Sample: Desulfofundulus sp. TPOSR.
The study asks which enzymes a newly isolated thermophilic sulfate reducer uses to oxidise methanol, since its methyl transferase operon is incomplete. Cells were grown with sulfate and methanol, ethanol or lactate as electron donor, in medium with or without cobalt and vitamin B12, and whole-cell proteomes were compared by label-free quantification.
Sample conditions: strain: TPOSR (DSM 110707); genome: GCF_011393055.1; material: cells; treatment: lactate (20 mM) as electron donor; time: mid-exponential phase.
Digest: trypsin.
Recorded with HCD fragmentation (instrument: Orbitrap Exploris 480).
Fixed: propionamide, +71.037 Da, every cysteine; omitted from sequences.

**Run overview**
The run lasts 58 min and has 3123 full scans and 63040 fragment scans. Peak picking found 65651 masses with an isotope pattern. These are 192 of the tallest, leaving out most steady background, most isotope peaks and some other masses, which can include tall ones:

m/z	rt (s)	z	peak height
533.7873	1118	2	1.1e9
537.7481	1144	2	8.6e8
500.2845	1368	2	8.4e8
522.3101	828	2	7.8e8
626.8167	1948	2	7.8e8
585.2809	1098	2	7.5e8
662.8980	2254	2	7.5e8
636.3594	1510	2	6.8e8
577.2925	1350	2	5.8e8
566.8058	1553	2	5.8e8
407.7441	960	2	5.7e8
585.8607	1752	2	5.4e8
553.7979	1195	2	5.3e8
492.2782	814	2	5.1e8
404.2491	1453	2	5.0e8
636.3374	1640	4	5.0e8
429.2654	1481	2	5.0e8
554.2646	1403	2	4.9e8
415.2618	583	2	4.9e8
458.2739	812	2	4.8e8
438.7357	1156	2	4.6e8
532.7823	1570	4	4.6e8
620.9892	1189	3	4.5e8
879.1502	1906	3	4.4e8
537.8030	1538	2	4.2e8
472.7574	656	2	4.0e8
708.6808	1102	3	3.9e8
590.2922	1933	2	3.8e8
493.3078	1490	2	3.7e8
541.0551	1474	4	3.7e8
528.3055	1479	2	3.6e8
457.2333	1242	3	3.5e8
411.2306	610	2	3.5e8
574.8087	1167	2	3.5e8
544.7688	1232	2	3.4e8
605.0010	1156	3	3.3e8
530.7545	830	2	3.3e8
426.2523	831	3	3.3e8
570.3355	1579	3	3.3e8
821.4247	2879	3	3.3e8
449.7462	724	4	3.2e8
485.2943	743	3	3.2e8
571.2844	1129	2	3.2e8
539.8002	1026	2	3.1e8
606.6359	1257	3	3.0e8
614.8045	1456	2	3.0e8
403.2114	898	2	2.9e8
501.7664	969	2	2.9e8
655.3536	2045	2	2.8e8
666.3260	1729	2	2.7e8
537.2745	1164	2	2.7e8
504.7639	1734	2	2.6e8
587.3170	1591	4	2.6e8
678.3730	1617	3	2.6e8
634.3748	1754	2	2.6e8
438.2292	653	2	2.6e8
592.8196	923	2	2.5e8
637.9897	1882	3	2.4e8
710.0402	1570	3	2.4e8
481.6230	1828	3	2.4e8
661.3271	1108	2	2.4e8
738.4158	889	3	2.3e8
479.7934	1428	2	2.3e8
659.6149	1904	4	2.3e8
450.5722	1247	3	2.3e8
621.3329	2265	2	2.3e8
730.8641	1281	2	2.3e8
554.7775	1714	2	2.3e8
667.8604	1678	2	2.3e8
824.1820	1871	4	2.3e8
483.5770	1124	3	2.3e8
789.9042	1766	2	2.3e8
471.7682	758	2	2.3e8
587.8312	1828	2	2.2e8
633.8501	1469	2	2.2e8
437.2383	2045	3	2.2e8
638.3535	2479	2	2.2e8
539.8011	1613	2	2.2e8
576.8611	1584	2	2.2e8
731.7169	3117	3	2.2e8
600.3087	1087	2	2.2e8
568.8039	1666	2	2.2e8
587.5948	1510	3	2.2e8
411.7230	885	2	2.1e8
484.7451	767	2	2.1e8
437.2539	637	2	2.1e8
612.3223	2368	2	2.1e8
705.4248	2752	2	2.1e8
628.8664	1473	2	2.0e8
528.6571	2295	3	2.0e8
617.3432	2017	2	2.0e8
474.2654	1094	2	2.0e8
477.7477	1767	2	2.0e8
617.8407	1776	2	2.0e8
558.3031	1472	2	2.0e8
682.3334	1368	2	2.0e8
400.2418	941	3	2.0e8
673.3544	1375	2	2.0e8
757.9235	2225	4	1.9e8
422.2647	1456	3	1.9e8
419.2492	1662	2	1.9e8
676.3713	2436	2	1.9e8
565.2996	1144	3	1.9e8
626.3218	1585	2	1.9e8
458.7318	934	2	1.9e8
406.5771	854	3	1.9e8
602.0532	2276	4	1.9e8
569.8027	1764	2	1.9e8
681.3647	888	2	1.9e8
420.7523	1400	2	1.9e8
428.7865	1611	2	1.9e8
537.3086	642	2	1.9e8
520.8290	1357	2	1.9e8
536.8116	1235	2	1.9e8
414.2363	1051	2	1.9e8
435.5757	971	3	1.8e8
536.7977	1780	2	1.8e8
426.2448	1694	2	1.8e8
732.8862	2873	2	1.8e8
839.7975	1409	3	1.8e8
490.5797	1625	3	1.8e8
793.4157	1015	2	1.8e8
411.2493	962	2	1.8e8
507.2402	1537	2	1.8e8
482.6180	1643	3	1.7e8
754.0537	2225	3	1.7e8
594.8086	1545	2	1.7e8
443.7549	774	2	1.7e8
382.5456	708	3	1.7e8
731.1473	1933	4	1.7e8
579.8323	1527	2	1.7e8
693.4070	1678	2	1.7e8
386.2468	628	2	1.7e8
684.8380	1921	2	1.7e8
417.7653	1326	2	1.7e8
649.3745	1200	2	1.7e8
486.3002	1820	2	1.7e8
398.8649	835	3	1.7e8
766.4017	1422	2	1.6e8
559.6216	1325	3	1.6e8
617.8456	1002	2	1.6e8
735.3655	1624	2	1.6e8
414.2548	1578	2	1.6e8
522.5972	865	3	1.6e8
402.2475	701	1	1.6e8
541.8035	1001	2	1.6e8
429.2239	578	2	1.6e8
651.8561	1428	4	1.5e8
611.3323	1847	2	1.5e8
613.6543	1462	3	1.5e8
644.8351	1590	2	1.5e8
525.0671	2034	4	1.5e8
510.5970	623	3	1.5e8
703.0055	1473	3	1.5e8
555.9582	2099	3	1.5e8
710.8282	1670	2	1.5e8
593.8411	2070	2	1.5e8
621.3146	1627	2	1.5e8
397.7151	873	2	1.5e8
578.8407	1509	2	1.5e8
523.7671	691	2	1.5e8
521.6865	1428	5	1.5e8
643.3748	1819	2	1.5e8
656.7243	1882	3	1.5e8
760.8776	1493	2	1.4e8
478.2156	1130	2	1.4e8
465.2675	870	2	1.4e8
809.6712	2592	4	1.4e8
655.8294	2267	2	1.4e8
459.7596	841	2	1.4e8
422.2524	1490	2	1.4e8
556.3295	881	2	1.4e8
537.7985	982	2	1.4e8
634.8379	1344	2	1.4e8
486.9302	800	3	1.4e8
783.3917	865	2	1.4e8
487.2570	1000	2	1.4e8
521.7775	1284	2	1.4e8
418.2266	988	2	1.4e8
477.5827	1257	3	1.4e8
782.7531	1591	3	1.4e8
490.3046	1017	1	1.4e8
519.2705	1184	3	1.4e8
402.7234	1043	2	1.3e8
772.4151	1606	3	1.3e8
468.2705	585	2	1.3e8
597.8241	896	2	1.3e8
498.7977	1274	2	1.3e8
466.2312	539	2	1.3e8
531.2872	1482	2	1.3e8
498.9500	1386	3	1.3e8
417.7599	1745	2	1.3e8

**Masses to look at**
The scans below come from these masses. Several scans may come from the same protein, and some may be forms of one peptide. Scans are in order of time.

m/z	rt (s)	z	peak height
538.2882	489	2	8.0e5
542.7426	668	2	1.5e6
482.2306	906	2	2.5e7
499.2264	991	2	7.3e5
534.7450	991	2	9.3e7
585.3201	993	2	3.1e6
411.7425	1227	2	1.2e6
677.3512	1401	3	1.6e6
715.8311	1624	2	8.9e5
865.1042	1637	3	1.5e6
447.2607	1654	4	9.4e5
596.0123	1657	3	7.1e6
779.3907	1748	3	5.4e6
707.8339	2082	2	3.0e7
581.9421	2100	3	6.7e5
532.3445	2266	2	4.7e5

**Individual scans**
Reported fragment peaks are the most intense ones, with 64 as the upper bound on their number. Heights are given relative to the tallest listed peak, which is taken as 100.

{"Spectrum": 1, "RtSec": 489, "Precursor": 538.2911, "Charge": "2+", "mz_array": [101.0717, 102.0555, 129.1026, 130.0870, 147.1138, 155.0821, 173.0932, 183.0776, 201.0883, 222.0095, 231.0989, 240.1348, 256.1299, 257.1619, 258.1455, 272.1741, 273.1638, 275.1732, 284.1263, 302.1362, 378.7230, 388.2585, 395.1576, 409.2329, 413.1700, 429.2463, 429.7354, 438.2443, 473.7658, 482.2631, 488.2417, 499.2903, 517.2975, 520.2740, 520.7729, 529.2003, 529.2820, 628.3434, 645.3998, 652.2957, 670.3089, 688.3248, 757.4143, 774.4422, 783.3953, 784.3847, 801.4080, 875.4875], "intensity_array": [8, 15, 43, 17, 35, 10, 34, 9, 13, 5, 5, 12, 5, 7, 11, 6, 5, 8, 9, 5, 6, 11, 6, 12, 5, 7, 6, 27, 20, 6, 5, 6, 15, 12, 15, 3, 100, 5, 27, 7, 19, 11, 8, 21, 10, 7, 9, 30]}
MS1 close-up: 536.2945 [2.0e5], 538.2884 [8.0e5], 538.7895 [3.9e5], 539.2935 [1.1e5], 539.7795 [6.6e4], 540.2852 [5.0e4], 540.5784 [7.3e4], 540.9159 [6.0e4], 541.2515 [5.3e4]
Peak assignments:
  147.1138 y1 +K
  275.1732 y2 +Q
  388.2585 y3 +L
  517.2975 y4 +E
  645.3998 y5 +K
  774.4422 y6 +E
  875.4875 y7 +T
  438.2443 y7++
  473.7658 y8++ +A
  201.0883 b2 +EA
  302.1362 b3 +T
  688.3248 b6 +EKE
  801.4080 b7 +L
  129.1026 y1-H2O
  130.0870 y1-NH3
  257.1619 y2-H2O
  258.1455 y2-NH3
  499.2903 y4-H2O
  757.4143 y6-NH3
  378.7230 y6-H2O++
  429.2463 y7-H2O++
  429.7354 y7-NH3++
  183.0776 b2-H2O
  284.1263 b3-H2O
  413.1700 b4-H2O
  670.3089 b6-H2O
  783.3953 b7-H2O
  784.3847 b7-NH3
  102.0555 a1
  173.0932 a2
  529.2820 precursor-H2O++
  231.0989 TE internal
  488.2417 TEKE internal
  101.0717 imm(Q)
Proposed peptides:
#1 EATEKELQK (confidence 90%)
Source protein: Uncharacterized protein involved in exopolysaccharide biosynthesis (SAMN02745219_03211, A0A1M6LQ02, Desulfofundulus thermosubterraneus)

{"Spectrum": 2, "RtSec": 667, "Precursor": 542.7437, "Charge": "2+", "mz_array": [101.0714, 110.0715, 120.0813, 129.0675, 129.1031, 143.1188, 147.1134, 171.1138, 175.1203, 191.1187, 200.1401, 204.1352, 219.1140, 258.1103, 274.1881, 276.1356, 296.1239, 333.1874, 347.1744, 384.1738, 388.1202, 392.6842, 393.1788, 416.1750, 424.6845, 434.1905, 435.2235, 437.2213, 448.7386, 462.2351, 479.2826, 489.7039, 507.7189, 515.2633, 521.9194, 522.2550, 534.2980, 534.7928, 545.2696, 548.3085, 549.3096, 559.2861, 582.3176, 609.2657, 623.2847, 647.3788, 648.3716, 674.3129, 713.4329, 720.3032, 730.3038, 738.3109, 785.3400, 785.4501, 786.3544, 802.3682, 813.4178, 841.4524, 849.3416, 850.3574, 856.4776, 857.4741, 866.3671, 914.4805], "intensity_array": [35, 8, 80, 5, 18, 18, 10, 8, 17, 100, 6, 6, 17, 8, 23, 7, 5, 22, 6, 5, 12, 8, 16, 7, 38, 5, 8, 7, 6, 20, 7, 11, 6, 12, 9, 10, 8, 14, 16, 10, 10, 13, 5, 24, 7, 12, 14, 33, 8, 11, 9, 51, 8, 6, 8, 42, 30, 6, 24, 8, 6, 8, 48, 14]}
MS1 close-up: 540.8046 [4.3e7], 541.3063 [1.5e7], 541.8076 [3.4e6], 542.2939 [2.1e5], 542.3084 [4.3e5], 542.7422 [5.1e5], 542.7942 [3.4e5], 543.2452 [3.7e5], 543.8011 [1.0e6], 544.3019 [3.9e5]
Peak assignments:
  175.1203 y1 +R
  333.1874 y3 +GT
  462.2351 y4 +E
  609.2657 y5 +M(ox)
  738.3109 y6 +E
  866.3671 y7 +Q
  219.1140 b2 +AF
  347.1744 b3 +Q
  545.2696 y5-CH4SO
  674.3129 y6-CH4SO
  720.3032 y6-H2O
  802.3682 y7-CH4SO
  849.3416 y7-NH3
  424.6845 y7-H2O++
  191.1187 a2
  258.1103 QE internal
  276.1356 FQ internal
  101.0714 imm(Q)
  120.0813 imm(F)
Proposed peptides:
#1 AFQEM(ox)EGTR (confidence 99%)
Source protein: 3-isopropylmalate dehydratase large subunit (leuC, A0A1M6ISZ5, Desulfofundulus thermosubterraneus)

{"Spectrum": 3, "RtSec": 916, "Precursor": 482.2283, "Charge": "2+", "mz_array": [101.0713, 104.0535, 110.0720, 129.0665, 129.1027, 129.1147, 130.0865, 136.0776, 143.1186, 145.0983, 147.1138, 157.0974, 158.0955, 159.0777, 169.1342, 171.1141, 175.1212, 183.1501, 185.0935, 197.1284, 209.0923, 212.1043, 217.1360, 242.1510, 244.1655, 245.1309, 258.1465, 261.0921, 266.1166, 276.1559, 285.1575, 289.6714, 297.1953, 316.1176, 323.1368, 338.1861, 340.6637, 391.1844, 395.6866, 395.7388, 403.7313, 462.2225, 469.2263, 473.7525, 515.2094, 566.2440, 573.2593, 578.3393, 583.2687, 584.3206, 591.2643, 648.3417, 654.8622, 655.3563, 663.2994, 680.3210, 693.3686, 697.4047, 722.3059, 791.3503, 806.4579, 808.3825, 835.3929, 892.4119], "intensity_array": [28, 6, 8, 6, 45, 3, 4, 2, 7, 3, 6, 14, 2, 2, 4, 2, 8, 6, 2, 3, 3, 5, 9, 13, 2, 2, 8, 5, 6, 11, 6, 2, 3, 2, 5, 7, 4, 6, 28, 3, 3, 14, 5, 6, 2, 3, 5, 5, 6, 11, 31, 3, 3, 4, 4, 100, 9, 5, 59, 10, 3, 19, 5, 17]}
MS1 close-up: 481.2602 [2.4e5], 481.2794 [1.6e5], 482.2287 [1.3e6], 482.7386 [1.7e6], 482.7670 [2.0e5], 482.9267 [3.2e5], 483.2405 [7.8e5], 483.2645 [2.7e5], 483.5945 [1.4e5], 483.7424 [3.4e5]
Peak assignments:
  147.1138 y1 +K
  276.1559 y2 +E
  391.1844 y3 +D
  462.2225 y4 +A
  591.2643 y5 +E
  722.3059 y6 +M
  835.3929 y7 +I
  892.4119 y8 +G
  129.0665 b2 +AG
  242.1510 b3 +I
  129.1027 y1-H2O
  130.0865 y1-NH3
  258.1465 y2-H2O
  101.0713 a2
  316.1176 EAD internal
  104.0535 imm(M)
Proposed peptides:
#1 AGIMEADEK (confidence 99%)
Source protein: 3-isopropylmalate dehydratase large subunit (leuC, A0A1M6ISZ5, Desulfofundulus thermosubterraneus)
Likely interfering peptide: GVQPNMYR [z=2] - b2 157.0974, y1 175.1212, b3 285.1575, y2 338.1861, y3 469.2263, y4 583.2687, y5 680.3210, y6 808.3825

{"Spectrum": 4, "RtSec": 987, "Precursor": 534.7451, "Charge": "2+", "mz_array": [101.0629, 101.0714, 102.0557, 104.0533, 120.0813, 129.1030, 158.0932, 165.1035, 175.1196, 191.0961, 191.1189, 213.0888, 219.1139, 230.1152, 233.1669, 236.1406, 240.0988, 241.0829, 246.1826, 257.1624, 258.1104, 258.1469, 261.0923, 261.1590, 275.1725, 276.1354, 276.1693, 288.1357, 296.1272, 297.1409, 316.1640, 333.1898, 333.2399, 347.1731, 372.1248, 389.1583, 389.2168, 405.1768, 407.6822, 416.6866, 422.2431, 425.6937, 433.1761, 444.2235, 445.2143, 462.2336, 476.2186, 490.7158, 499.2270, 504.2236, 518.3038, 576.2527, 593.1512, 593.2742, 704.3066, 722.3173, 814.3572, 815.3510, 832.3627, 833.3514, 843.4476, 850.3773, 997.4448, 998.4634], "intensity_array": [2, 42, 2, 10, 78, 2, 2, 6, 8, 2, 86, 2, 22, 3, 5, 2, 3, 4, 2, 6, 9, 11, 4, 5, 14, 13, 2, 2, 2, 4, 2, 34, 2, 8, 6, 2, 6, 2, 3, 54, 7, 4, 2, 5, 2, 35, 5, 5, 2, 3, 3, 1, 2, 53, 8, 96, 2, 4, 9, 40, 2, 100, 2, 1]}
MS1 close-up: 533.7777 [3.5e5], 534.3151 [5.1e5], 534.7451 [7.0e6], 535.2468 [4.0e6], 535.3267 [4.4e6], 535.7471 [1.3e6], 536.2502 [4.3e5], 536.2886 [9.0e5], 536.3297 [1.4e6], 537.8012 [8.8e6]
Compared with scan 2, this peptide measures about 16.00 Da lighter. Shared peaks include that scan's b2, b3, y1, y3 and y4. Shifted by that mass: scan 2's y5 to 593.2742, y6 to 722.3173, y7 to 850.3773.
Peak assignments:
  175.1196 y1 +R
  276.1693 y2 +T
  333.1898 y3 +G
  462.2336 y4 +E
  593.2742 y5 +M
  297.1409 y5++
  722.3173 y6 +E
  850.3773 y7 +Q
  425.6937 y7++
  997.4448 y8 +F
  499.2270 y8++
  219.1139 b2 +AF
  347.1731 b3 +Q
  476.2186 b4 +E
  158.0932 y1-NH3
  316.1640 y3-NH3
  444.2235 y4-H2O
  576.2527 y5-NH3
  288.1357 y5-H2O++
  704.3066 y6-H2O
  832.3627 y7-H2O
  833.3514 y7-NH3
  416.6866 y7-H2O++
  490.7158 y8-NH3++
  191.1189 a2
  230.1152 QE-CO internal
  240.0988 QE-H2O internal
  258.1104 QE internal
  261.0923 EM internal
  276.1354 FQ internal
  405.1768 FQE internal
  101.0714 imm(Q)
  102.0557 imm(E)
  104.0533 imm(M)
  120.0813 imm(F)
Proposed peptides:
#1 AFQEMEGTR (confidence 99%)
Source protein: 3-isopropylmalate dehydratase large subunit (leuC, A0A1M6ISZ5, Desulfofundulus thermosubterraneus)

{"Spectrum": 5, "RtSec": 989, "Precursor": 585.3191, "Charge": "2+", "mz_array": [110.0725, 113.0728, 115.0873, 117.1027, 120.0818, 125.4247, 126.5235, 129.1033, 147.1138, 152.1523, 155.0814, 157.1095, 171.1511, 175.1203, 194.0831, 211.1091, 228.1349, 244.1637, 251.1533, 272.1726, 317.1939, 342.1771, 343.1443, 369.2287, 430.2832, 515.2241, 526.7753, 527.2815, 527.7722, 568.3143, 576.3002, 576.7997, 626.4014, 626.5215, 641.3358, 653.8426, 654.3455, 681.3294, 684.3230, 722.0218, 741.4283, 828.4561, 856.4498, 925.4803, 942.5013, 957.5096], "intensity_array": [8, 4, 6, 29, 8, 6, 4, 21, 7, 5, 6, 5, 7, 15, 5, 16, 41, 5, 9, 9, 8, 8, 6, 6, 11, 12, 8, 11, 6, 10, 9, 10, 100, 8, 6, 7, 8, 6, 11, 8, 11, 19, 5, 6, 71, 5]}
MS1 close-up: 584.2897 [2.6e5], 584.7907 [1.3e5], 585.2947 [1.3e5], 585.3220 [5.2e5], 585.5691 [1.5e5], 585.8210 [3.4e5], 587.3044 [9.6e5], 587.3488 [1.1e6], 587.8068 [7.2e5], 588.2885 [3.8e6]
Peak assignments:
  175.1203 y1 +R
  317.1939 y3 +AA
  430.2832 y4 +L
  626.4014 y6 +PV
  741.4283 y7 +D
  828.4561 y8 +S
  942.5013 y9 +N
  228.1349 b2 +VQ
  342.1771 b3 +N
  157.1095 y1-H2O
  925.4803 y9-NH3
  526.7753 y10-H2O++
  211.1091 b2-NH3
  576.7997 precursor-NH3++
Proposed peptides:
#1 VQNSDPVLAAR (confidence 99%)
Source protein: Uncharacterized protein involved in exopolysaccharide biosynthesis (SAMN02745219_03211, A0A1M6LQ02, Desulfofundulus thermosubterraneus)

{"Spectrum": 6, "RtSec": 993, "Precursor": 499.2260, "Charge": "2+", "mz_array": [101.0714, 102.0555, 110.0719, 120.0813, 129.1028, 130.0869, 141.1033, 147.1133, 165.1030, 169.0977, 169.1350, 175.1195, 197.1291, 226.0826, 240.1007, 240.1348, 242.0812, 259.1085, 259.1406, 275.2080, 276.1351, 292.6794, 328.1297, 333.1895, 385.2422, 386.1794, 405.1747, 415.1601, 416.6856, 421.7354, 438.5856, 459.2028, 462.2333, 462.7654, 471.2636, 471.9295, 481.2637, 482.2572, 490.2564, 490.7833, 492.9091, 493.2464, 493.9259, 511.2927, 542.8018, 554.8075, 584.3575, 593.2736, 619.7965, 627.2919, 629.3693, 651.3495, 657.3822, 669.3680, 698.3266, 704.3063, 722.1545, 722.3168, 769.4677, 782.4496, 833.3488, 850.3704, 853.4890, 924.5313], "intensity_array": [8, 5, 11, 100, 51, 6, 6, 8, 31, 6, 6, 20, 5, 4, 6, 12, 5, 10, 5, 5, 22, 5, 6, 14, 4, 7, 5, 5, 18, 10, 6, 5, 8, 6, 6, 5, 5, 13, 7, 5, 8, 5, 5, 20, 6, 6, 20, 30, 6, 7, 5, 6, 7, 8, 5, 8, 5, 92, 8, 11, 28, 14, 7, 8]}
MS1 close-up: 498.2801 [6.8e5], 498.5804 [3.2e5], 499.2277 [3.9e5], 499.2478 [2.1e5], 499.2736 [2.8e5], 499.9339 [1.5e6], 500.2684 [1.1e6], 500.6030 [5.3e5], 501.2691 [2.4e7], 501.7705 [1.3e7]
Compared with scan 4, the neutral mass is about 71.04 Da lighter. The two peak together, so the shorter may have broken off the longer in the ion source. The peaks in common include scan 4's y1, y3, y4, y5, y6 and y7. Shifted by that mass: that scan's b3 to 276.1351 (b2 here), b4 to 405.1747 (b3 here).
Peak assignments:
  175.1195 y1 +R
  333.1895 y3 +GT
  462.2333 y4 +E
  593.2736 y5 +M
  722.3168 y6 +E
  850.3704 y7 +Q
  276.1351 b2 +FQ
  405.1747 b3 +E
  259.1406 y2-NH3
  704.3063 y6-H2O
  833.3488 y7-NH3
  416.6856 y7-H2O++
  259.1085 b2-NH3
  101.0714 imm(Q)
  102.0555 imm(E)
  120.0813 imm(F)
Proposed peptides:
#1 FQEMEGTR (confidence 99%)
Source protein: 3-isopropylmalate dehydratase large subunit (leuC, A0A1M6ISZ5, Desulfofundulus thermosubterraneus)

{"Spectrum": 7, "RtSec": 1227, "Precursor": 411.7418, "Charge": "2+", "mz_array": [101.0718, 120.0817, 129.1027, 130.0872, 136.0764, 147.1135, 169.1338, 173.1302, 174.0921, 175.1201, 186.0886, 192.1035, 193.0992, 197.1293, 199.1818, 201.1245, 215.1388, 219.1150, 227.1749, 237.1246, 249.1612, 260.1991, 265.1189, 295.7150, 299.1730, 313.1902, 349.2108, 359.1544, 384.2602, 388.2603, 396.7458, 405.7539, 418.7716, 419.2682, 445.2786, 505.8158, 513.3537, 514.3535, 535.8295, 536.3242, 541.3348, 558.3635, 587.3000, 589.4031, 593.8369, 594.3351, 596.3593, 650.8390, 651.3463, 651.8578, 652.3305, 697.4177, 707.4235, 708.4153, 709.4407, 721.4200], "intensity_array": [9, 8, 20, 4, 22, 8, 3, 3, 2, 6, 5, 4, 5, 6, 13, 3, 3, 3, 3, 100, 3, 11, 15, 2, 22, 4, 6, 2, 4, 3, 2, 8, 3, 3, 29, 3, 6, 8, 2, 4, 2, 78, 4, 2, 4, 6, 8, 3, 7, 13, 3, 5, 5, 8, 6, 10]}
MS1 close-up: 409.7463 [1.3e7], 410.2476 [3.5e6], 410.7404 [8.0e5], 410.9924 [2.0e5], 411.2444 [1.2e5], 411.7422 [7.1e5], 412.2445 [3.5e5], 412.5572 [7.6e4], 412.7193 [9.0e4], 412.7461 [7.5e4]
Peak assignments:
  147.1135 y1 +K
  260.1991 y2 +L
  388.2603 y3 +Q
  445.2786 y4 +G
  558.3635 y5 +L
  721.4200 y6 +Y
  265.1189 b2 +TY
  129.1027 y1-H2O
  130.0872 y1-NH3
  541.3348 y5-NH3
  237.1246 a2
  186.0886 GQ internal
  299.1730 LGQ internal
  101.0718 imm(Q)
  136.0764 imm(Y)
Proposed peptides:
#1 TYLGQLK (confidence 99%)
Source protein: Uncharacterized protein involved in exopolysaccharide biosynthesis (SAMN02745219_03211, A0A1M6LQ02, Desulfofundulus thermosubterraneus)

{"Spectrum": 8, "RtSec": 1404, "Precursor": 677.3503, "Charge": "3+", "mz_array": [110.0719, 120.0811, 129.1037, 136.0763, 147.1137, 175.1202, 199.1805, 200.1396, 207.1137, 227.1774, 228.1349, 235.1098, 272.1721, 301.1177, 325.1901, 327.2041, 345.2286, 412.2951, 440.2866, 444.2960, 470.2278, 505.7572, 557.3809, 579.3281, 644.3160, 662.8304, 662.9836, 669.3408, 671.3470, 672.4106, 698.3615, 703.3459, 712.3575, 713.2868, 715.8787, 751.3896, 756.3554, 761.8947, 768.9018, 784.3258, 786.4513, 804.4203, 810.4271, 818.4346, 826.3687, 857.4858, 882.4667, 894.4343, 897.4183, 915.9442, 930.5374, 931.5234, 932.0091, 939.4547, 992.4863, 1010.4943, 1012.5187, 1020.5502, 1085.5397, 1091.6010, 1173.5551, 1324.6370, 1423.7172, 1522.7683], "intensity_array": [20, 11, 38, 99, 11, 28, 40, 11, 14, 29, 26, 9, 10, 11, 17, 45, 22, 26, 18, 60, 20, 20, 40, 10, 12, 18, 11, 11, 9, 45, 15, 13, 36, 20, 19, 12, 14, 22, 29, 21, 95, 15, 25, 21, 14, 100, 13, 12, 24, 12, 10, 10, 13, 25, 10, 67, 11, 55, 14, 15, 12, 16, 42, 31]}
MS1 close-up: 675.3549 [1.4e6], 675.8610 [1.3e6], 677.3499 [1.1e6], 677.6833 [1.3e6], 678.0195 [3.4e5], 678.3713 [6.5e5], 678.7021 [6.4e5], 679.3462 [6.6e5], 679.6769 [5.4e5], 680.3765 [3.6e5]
Peak assignments:
  175.1202 y1 +R
  345.2286 y3 +VA
  444.2960 y4 +V
  557.3809 y5 +I
  672.4106 y6 +D
  786.4513 y7 +N
  857.4858 y8 +A
  1020.5502 y9 +Y
  1091.6010 y10 +A
  703.3459 y13++ +GQE
  227.1774 b2 +IL
  810.4271 b8
  939.4547 b9 +E
  470.2278 b9++
  1010.4943 b10 +A
  505.7572 b10++
  1173.5551 b11 +Y
  992.4863 b10-H2O
  199.1805 a2
  671.3470 precursor-H2O+++
  207.1137 AY-CO internal
  235.1098 AY internal
  301.1177 AND internal
  110.0719 imm(H)
  136.0763 imm(Y)
Proposed peptides:
#1 ILSSHSGQEAYANDIVVAR (confidence 99%)
Source protein: 3-isopropylmalate dehydratase large subunit (leuC, A0A1M6ISZ5, Desulfofundulus thermosubterraneus)

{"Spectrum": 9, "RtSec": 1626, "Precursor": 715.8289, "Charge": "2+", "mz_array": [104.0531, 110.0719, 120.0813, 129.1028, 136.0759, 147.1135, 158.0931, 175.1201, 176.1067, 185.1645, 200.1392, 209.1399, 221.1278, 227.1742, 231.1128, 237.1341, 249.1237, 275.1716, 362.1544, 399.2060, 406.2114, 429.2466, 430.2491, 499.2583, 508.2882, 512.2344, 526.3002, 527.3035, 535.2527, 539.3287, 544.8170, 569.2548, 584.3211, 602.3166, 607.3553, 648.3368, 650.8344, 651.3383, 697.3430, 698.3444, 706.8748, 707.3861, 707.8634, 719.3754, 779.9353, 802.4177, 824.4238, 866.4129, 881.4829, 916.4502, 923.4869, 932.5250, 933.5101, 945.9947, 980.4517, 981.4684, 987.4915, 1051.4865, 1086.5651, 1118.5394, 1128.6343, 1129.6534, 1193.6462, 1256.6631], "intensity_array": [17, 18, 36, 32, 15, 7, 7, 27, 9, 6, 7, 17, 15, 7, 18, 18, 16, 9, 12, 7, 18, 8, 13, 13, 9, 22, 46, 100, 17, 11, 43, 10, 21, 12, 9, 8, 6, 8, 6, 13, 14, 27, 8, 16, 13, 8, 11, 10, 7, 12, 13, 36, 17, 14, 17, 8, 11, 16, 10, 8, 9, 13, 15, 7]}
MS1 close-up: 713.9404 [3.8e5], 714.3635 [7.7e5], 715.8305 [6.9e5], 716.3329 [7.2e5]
Peak assignments:
  147.1135 y1 +K
  275.1716 y3 +GA
  406.2114 y4 +M
  535.2527 y5 +E
  648.3368 y6 +I
  719.3754 y7 +A
  866.4129 y8 +M(ox)
  980.4517 y9 +N
  1051.4865 y10 +A
  249.1237 b2 +FT
  129.1028 y1-H2O
  200.1392 y2-H2O
  802.4177 y8-CH4SO
  916.4502 y9-CH4SO
  987.4915 y10-CH4SO
  1118.5394 y11-CH4SO
  231.1128 b2-H2O
  362.1544 b3-H2O
  221.1278 a2
  104.0531 imm(M)
  120.0813 imm(F)
Proposed peptides:
#1 FTMANM(ox)AIEMGAK (confidence 99%)
Source protein: 3-isopropylmalate dehydratase large subunit (leuC, A0A1M6ISZ5, Desulfofundulus thermosubterraneus)

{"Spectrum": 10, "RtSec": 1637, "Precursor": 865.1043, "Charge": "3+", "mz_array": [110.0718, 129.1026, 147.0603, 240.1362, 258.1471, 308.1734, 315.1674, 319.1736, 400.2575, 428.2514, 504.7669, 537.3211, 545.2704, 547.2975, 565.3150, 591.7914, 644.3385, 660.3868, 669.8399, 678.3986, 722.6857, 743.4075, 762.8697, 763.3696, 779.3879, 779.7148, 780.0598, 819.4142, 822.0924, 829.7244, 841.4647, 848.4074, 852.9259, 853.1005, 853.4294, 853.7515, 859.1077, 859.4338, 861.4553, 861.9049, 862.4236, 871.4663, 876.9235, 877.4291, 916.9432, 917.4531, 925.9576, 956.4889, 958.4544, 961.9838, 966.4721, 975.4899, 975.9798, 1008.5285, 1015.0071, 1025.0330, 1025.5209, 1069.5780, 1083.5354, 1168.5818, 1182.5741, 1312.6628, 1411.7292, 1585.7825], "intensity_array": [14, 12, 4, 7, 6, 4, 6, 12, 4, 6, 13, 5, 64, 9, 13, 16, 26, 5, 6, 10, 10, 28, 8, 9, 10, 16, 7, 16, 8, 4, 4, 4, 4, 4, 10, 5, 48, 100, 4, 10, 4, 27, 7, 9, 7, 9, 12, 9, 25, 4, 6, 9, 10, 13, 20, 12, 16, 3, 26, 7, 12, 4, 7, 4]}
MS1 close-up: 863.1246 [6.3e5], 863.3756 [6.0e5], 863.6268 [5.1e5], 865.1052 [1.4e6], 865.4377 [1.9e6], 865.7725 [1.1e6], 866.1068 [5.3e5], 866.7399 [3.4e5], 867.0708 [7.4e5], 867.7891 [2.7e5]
Peak assignments:
  319.1736 y3 +SGR
  545.2704 y5 +PE
  644.3385 y6 +V
  743.4075 y7 +V
  871.4663 y8 +Q
  1008.5285 y9 +H
  504.7669 y9++
  1182.5741 y10 +C
  591.7914 y10++
  669.8399 y12++ +GV
  762.8697 y14++ +GE
  819.4142 y15++ +I
  876.9235 y16++ +D
  958.4544 y17++ +Y
  1015.0071 y18++ +L
  1083.5354 y19++ +H
  1168.5818 y21++ +GI
  779.3879 y21+++
  822.0924 y22+++ +K
  258.1471 b2 +EK
  315.1674 b3 +G
  428.2514 b4 +I
  565.3150 b5 +H
  678.3986 b6 +L
  841.4647 b7 +Y
  956.4889 b8 +D
  1069.5780 b9 +I
  1312.6628 b12 +GEG
  1411.7292 b13 +V
  1585.7825 b14 +C
  925.9576 b16++ +HQ
  975.4899 b17++ +V
  1025.0330 b18++ +V
  240.1362 b2-H2O
  547.2975 b5-H2O
  660.3868 b6-H2O
  852.9259 b15-H2O++
  916.9432 b16-H2O++
  917.4531 b16-NH3++
  966.4721 b17-H2O++
  400.2575 a4
  537.3211 a5
  859.1077 precursor-H2O+++
  859.4338 precursor-NH3+++
  308.1734 GIH internal
  110.0718 imm(H)
  763.3696 y14++ iso1
  877.4291 y16++ iso1
Proposed peptides:
#1 EKGIHLYDIGEGVCHQVVPESGR (confidence 99%)
Source protein: 3-isopropylmalate dehydratase large subunit (leuC, A0A1M6ISZ5, Desulfofundulus thermosubterraneus)

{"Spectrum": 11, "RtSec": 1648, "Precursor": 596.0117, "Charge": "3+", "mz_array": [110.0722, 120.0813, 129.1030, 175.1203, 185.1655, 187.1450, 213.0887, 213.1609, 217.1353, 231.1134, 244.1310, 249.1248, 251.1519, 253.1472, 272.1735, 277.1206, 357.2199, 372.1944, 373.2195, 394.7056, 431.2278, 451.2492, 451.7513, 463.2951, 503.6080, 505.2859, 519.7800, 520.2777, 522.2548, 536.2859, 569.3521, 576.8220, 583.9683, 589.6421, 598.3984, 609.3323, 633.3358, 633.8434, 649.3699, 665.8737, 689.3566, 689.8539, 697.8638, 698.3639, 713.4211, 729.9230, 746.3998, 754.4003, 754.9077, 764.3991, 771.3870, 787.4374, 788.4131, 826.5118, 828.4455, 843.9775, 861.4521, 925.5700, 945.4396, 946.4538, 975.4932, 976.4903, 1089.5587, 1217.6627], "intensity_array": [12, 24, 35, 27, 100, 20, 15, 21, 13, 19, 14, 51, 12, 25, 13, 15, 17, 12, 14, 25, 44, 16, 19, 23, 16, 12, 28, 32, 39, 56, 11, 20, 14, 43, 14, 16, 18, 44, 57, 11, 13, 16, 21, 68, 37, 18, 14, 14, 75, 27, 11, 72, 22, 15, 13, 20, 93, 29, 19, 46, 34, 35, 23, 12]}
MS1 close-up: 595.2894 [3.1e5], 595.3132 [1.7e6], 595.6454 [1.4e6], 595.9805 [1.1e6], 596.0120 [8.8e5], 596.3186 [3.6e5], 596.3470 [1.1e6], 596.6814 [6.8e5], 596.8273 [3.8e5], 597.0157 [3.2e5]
Peak assignments:
  175.1203 y1 +R
  272.1735 y2 +P
  373.2195 y3 +T
  536.2859 y4 +Y
  649.3699 y5 +L
  764.3991 y6 +D
  861.4521 y7 +P
  431.2278 y7++
  976.4903 y8 +D
  1089.5587 y9 +L
  1217.6627 y10 +K
  609.3323 y10++
  665.8737 y11++ +L
  729.9230 y12++ +K
  787.4374 y13++ +D
  843.9775 y14++ +I
  213.1609 b2 +VI
  925.5700 b8
  463.2951 b8++
  185.1655 a2
  213.0887 DP internal
  244.1310 DK internal
Proposed peptides:
#1 VIDKLKLDPDLYTPR (confidence 99%)
Source protein: Uncharacterized protein involved in exopolysaccharide biosynthesis (SAMN02745219_03211, A0A1M6LQ02, Desulfofundulus thermosubterraneus)

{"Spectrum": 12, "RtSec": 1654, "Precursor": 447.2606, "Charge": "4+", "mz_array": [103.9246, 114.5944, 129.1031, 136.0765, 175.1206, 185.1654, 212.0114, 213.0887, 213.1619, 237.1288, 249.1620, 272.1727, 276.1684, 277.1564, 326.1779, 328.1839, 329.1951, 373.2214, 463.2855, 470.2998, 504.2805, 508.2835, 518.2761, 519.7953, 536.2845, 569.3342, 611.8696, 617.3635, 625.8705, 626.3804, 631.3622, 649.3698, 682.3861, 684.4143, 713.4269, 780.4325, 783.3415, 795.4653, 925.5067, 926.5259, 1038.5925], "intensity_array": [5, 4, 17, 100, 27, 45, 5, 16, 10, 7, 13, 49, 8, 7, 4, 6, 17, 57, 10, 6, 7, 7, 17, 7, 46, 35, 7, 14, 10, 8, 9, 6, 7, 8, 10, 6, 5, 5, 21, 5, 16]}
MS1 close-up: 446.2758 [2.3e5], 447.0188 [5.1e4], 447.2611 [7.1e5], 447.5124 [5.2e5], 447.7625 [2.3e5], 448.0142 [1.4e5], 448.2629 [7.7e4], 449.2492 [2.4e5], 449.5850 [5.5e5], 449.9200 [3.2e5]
The same neutral mass as scan 11, in a different charge state and at about the same time. Recurring here: that scan's b2, b8++, y1, y2, y3, y4 and y5.
Peak assignments:
  175.1206 y1 +R
  272.1727 y2 +P
  373.2214 y3 +T
  536.2845 y4 +Y
  649.3698 y5 +L
  213.1619 b2 +VI
  328.1839 b3 +D
  463.2855 b8++
  569.3342 b10++ +PD
  625.8705 b11++ +L
  518.2761 y4-H2O
  631.3622 y5-H2O
  617.3635 b11-NH3++
  185.1654 a2
  213.0887 DP internal
  249.1620 LY-CO internal
  277.1564 LY internal
  470.2998 IDKL internal
  136.0765 imm(Y)
Proposed peptides:
#1 VIDKLKLDPDLYTPR (confidence 99%)
Source protein: Uncharacterized protein involved in exopolysaccharide biosynthesis (SAMN02745219_03211, A0A1M6LQ02, Desulfofundulus thermosubterraneus)

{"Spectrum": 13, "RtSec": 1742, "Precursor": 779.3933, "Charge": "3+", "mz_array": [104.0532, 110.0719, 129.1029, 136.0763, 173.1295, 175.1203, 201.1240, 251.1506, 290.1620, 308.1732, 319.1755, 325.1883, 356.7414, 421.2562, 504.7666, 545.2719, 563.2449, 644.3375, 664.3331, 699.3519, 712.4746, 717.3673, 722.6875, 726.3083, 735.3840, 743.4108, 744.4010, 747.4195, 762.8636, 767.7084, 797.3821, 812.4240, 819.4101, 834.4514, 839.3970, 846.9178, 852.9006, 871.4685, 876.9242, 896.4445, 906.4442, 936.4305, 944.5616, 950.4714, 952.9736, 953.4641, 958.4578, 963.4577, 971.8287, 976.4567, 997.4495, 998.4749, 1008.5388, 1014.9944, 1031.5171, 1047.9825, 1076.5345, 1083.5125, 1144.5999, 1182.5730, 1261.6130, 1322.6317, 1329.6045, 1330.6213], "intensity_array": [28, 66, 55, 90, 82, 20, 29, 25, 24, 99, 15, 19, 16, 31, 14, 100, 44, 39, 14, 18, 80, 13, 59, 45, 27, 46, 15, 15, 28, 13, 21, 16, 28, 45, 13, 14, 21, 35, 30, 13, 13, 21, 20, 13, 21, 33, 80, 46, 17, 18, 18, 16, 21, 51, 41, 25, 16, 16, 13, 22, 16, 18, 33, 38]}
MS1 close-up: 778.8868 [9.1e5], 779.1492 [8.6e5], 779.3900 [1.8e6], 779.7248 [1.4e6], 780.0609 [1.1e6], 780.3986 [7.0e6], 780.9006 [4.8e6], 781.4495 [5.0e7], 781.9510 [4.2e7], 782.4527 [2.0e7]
Relative to scan 10, this peptide measures about 257.13 Da lighter. Recurring here: scan 10's y9++, y10, y14++, y15++, y16++, y17++, y18++ and y19++. Shifted by that mass, divided by the ion's charge: scan 10's b5 to 308.1732 (b3 here), b6 to 421.2562 (b4 here), b8 to 699.3519 (b6 here), b16++ to 797.3821 (b14++ here), b17++ to 846.9178 (b15++ here).
Peak assignments:
  175.1203 y1 +R
  319.1755 y3 +SG
  545.2719 y5 +PE
  644.3375 y6 +V
  743.4108 y7 +V
  871.4685 y8 +Q
  1008.5388 y9 +H
  504.7666 y9++
  1182.5730 y10 +C
  762.8636 y14++
  819.4101 y15++ +I
  876.9242 y16++ +D
  958.4578 y17++ +Y
  1014.9944 y18++ +L
  1083.5125 y19++ +H
  722.6875 y19+++
  308.1732 b3 +GIH
  421.2562 b4 +L
  699.3519 b6 +YD
  812.4240 b7 +I
  797.3821 b14++
  846.9178 b15++ +V
  896.4445 b16++ +V
  290.1620 b3-H2O
  251.1506 IH internal
  110.0719 imm(H)
  136.0763 imm(Y)
Proposed peptides:
#1 GIHLYDIGEGVCHQVVPESGR (confidence 99%)
Source protein: 3-isopropylmalate dehydratase large subunit (leuC, A0A1M6ISZ5, Desulfofundulus thermosubterraneus)

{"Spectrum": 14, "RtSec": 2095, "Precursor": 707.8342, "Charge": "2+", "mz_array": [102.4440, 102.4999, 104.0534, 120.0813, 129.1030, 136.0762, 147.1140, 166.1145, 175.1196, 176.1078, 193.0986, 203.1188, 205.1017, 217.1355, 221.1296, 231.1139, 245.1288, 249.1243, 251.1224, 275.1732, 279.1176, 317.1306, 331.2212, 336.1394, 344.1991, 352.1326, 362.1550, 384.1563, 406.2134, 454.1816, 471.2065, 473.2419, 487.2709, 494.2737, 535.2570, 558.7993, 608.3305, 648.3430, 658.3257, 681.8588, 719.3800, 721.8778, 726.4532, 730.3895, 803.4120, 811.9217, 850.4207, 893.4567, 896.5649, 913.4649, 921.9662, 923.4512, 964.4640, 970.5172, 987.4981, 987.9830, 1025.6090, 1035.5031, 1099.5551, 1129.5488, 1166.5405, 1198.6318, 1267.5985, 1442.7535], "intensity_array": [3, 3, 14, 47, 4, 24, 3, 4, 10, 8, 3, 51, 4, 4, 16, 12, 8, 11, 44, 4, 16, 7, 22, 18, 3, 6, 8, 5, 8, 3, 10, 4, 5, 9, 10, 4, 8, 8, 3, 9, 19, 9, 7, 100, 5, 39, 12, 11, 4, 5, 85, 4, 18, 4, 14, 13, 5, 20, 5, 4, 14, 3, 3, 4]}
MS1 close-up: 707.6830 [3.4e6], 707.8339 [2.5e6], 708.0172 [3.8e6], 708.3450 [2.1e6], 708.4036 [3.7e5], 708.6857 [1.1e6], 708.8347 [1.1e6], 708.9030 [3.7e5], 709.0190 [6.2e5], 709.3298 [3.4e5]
Compared with scan 9, this peptide measures about 15.99 Da lighter. Recurring here: that scan's b2, y1, y3, y4, y5, y6 and y7. Shifted by that mass: that scan's y8 to 850.4207, y9 to 964.4640, y10 to 1035.5031.
Peak assignments:
  147.1140 y1 +K
  275.1732 y3 +GA
  406.2134 y4 +M
  535.2570 y5 +E
  648.3430 y6 +I
  719.3800 y7 +A
  850.4207 y8 +M
  964.4640 y9 +N
  1035.5031 y10 +A
  1166.5405 y11 +M
  1267.5985 y12 +T
  249.1243 b2 +FT
  129.1030 y1-H2O
  231.1139 b2-H2O
  362.1550 b3-H2O
  221.1296 a2
  317.1306 MAN internal
  104.0534 imm(M)
  120.0813 imm(F)
Proposed peptides:
#1 FTMANMAIEMGAK (confidence 99%)
Source protein: 3-isopropylmalate dehydratase large subunit (leuC, A0A1M6ISZ5, Desulfofundulus thermosubterraneus)

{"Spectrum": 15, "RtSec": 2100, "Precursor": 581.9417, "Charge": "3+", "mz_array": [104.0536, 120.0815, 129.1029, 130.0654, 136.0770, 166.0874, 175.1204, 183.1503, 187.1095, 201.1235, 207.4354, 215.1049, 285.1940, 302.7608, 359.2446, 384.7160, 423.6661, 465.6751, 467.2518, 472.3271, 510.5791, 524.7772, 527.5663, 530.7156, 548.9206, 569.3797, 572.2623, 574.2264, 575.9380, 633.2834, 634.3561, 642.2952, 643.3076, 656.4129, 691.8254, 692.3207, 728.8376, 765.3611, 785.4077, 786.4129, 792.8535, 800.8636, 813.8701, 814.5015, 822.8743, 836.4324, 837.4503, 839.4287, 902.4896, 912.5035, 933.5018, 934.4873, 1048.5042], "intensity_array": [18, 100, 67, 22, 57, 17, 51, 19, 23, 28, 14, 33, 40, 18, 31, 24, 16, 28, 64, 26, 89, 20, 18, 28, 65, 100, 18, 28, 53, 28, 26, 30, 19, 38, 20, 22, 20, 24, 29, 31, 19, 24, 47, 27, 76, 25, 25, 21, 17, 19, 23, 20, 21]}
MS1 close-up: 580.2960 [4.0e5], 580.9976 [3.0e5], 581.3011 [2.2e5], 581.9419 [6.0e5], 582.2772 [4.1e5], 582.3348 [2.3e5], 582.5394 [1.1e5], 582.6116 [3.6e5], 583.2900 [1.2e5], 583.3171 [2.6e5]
Peak assignments:
  175.1204 y1 +R
  359.2446 y3 +AI
  472.3271 y4 +L
  569.3797 y5 +P
  285.1940 y5++
  656.4129 y6 +S
  642.2952 y12++
  691.8254 y13++ +V
  765.3611 y14++ +F
  510.5791 y14+++
  822.8743 y15++ +D
  548.9206 y15+++
  215.1049 b2 +VD
  633.2834 y12-H2O++
  813.8701 y15-H2O++
  187.1095 a2
  575.9380 precursor-H2O+++
  104.0536 imm(M)
  120.0815 imm(F)
  692.3207 y13++ iso1
Proposed peptides:
#1 VDFVMGQDGTSPLAIR plus a calcium ion in place of two protons (+37.947 Da), site not determined (confidence 90%)
Source protein: 3-isopropylmalate dehydratase large subunit (leuC, A0A1M6ISZ5, Desulfofundulus thermosubterraneus)

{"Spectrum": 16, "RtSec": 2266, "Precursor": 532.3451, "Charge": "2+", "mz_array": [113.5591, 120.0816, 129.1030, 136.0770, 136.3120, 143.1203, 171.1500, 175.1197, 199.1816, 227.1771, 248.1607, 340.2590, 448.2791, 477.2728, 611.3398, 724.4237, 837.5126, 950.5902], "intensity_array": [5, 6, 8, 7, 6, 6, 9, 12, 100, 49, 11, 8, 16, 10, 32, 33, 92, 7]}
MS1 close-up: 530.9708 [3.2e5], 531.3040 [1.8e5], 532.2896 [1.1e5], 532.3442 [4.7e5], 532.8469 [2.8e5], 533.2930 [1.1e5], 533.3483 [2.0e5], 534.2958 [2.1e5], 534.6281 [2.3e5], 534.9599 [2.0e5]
Peak assignments:
  248.1607 y2 +TK
  448.2791 y4 +SL
  611.3398 y5 +Y
  724.4237 y6 +L
  837.5126 y7 +L
  950.5902 y8 +I
  227.1771 b2 +LI
  340.2590 b3 +L
  129.1030 y1-H2O
  199.1816 a2
  477.2728 LLYS internal
  136.0770 imm(Y)
Proposed peptides:
#1 LILLYSLTK (confidence 99%)
Source protein: threonine-phosphate decarboxylase (SAMN02745219_00364, A0A1M6BB02, Desulfofundulus thermosubterraneus)

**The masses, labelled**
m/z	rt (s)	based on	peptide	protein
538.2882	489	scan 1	EATEKELQK	Uncharacterized protein involved in exopolysaccharide biosynthesis (A0A1M6LQ02)
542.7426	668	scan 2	AFQEM(ox)EGTR	leuC
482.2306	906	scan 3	AGIMEADEK	leuC
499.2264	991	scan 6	FQEMEGTR	leuC
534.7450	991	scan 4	AFQEMEGTR	leuC
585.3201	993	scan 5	VQNSDPVLAAR	Uncharacterized protein involved in exopolysaccharide biosynthesis (A0A1M6LQ02)
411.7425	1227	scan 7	TYLGQLK	Uncharacterized protein involved in exopolysaccharide biosynthesis (A0A1M6LQ02)
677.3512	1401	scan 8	ILSSHSGQEAYANDIVVAR	leuC
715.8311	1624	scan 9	FTMANM(ox)AIEMGAK	leuC
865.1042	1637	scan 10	EKGIHLYDIGEGVCHQVVPESGR	leuC
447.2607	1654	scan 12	VIDKLKLDPDLYTPR	Uncharacterized protein involved in exopolysaccharide biosynthesis (A0A1M6LQ02)
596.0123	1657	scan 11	VIDKLKLDPDLYTPR	Uncharacterized protein involved in exopolysaccharide biosynthesis (A0A1M6LQ02)
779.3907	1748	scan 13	GIHLYDIGEGVCHQVVPESGR	leuC
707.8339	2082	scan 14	FTMANMAIEMGAK	leuC
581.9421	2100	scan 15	VDFVMGQDGTSPLAIR with a calcium ion in place of two protons (+37.947 Da) (unlocalised)	leuC
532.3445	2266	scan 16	LILLYSLTK	threonine-phosphate decarboxylase (A0A1M6BB02)

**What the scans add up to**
- Scans 1, 5, 7, 11 and 12: 4 peptides of Uncharacterized protein involved in exopolysaccharide biosynthesis (SAMN02745219_03211, A0A1M6LQ02, Desulfofundulus thermosubterraneus). These scans cover residues 102-108, 116-130, 151-161 and 194-202 of its 453 residues.
- Scans 2, 3, 4, 6, 8, 9, 10, 13, 14 and 15: 8 peptides of 3-isopropylmalate dehydratase large subunit (leuC, A0A1M6ISZ5, Desulfofundulus thermosubterraneus). These scans cover residues 9-52, 87-109 and 209-230 of its 418 residues.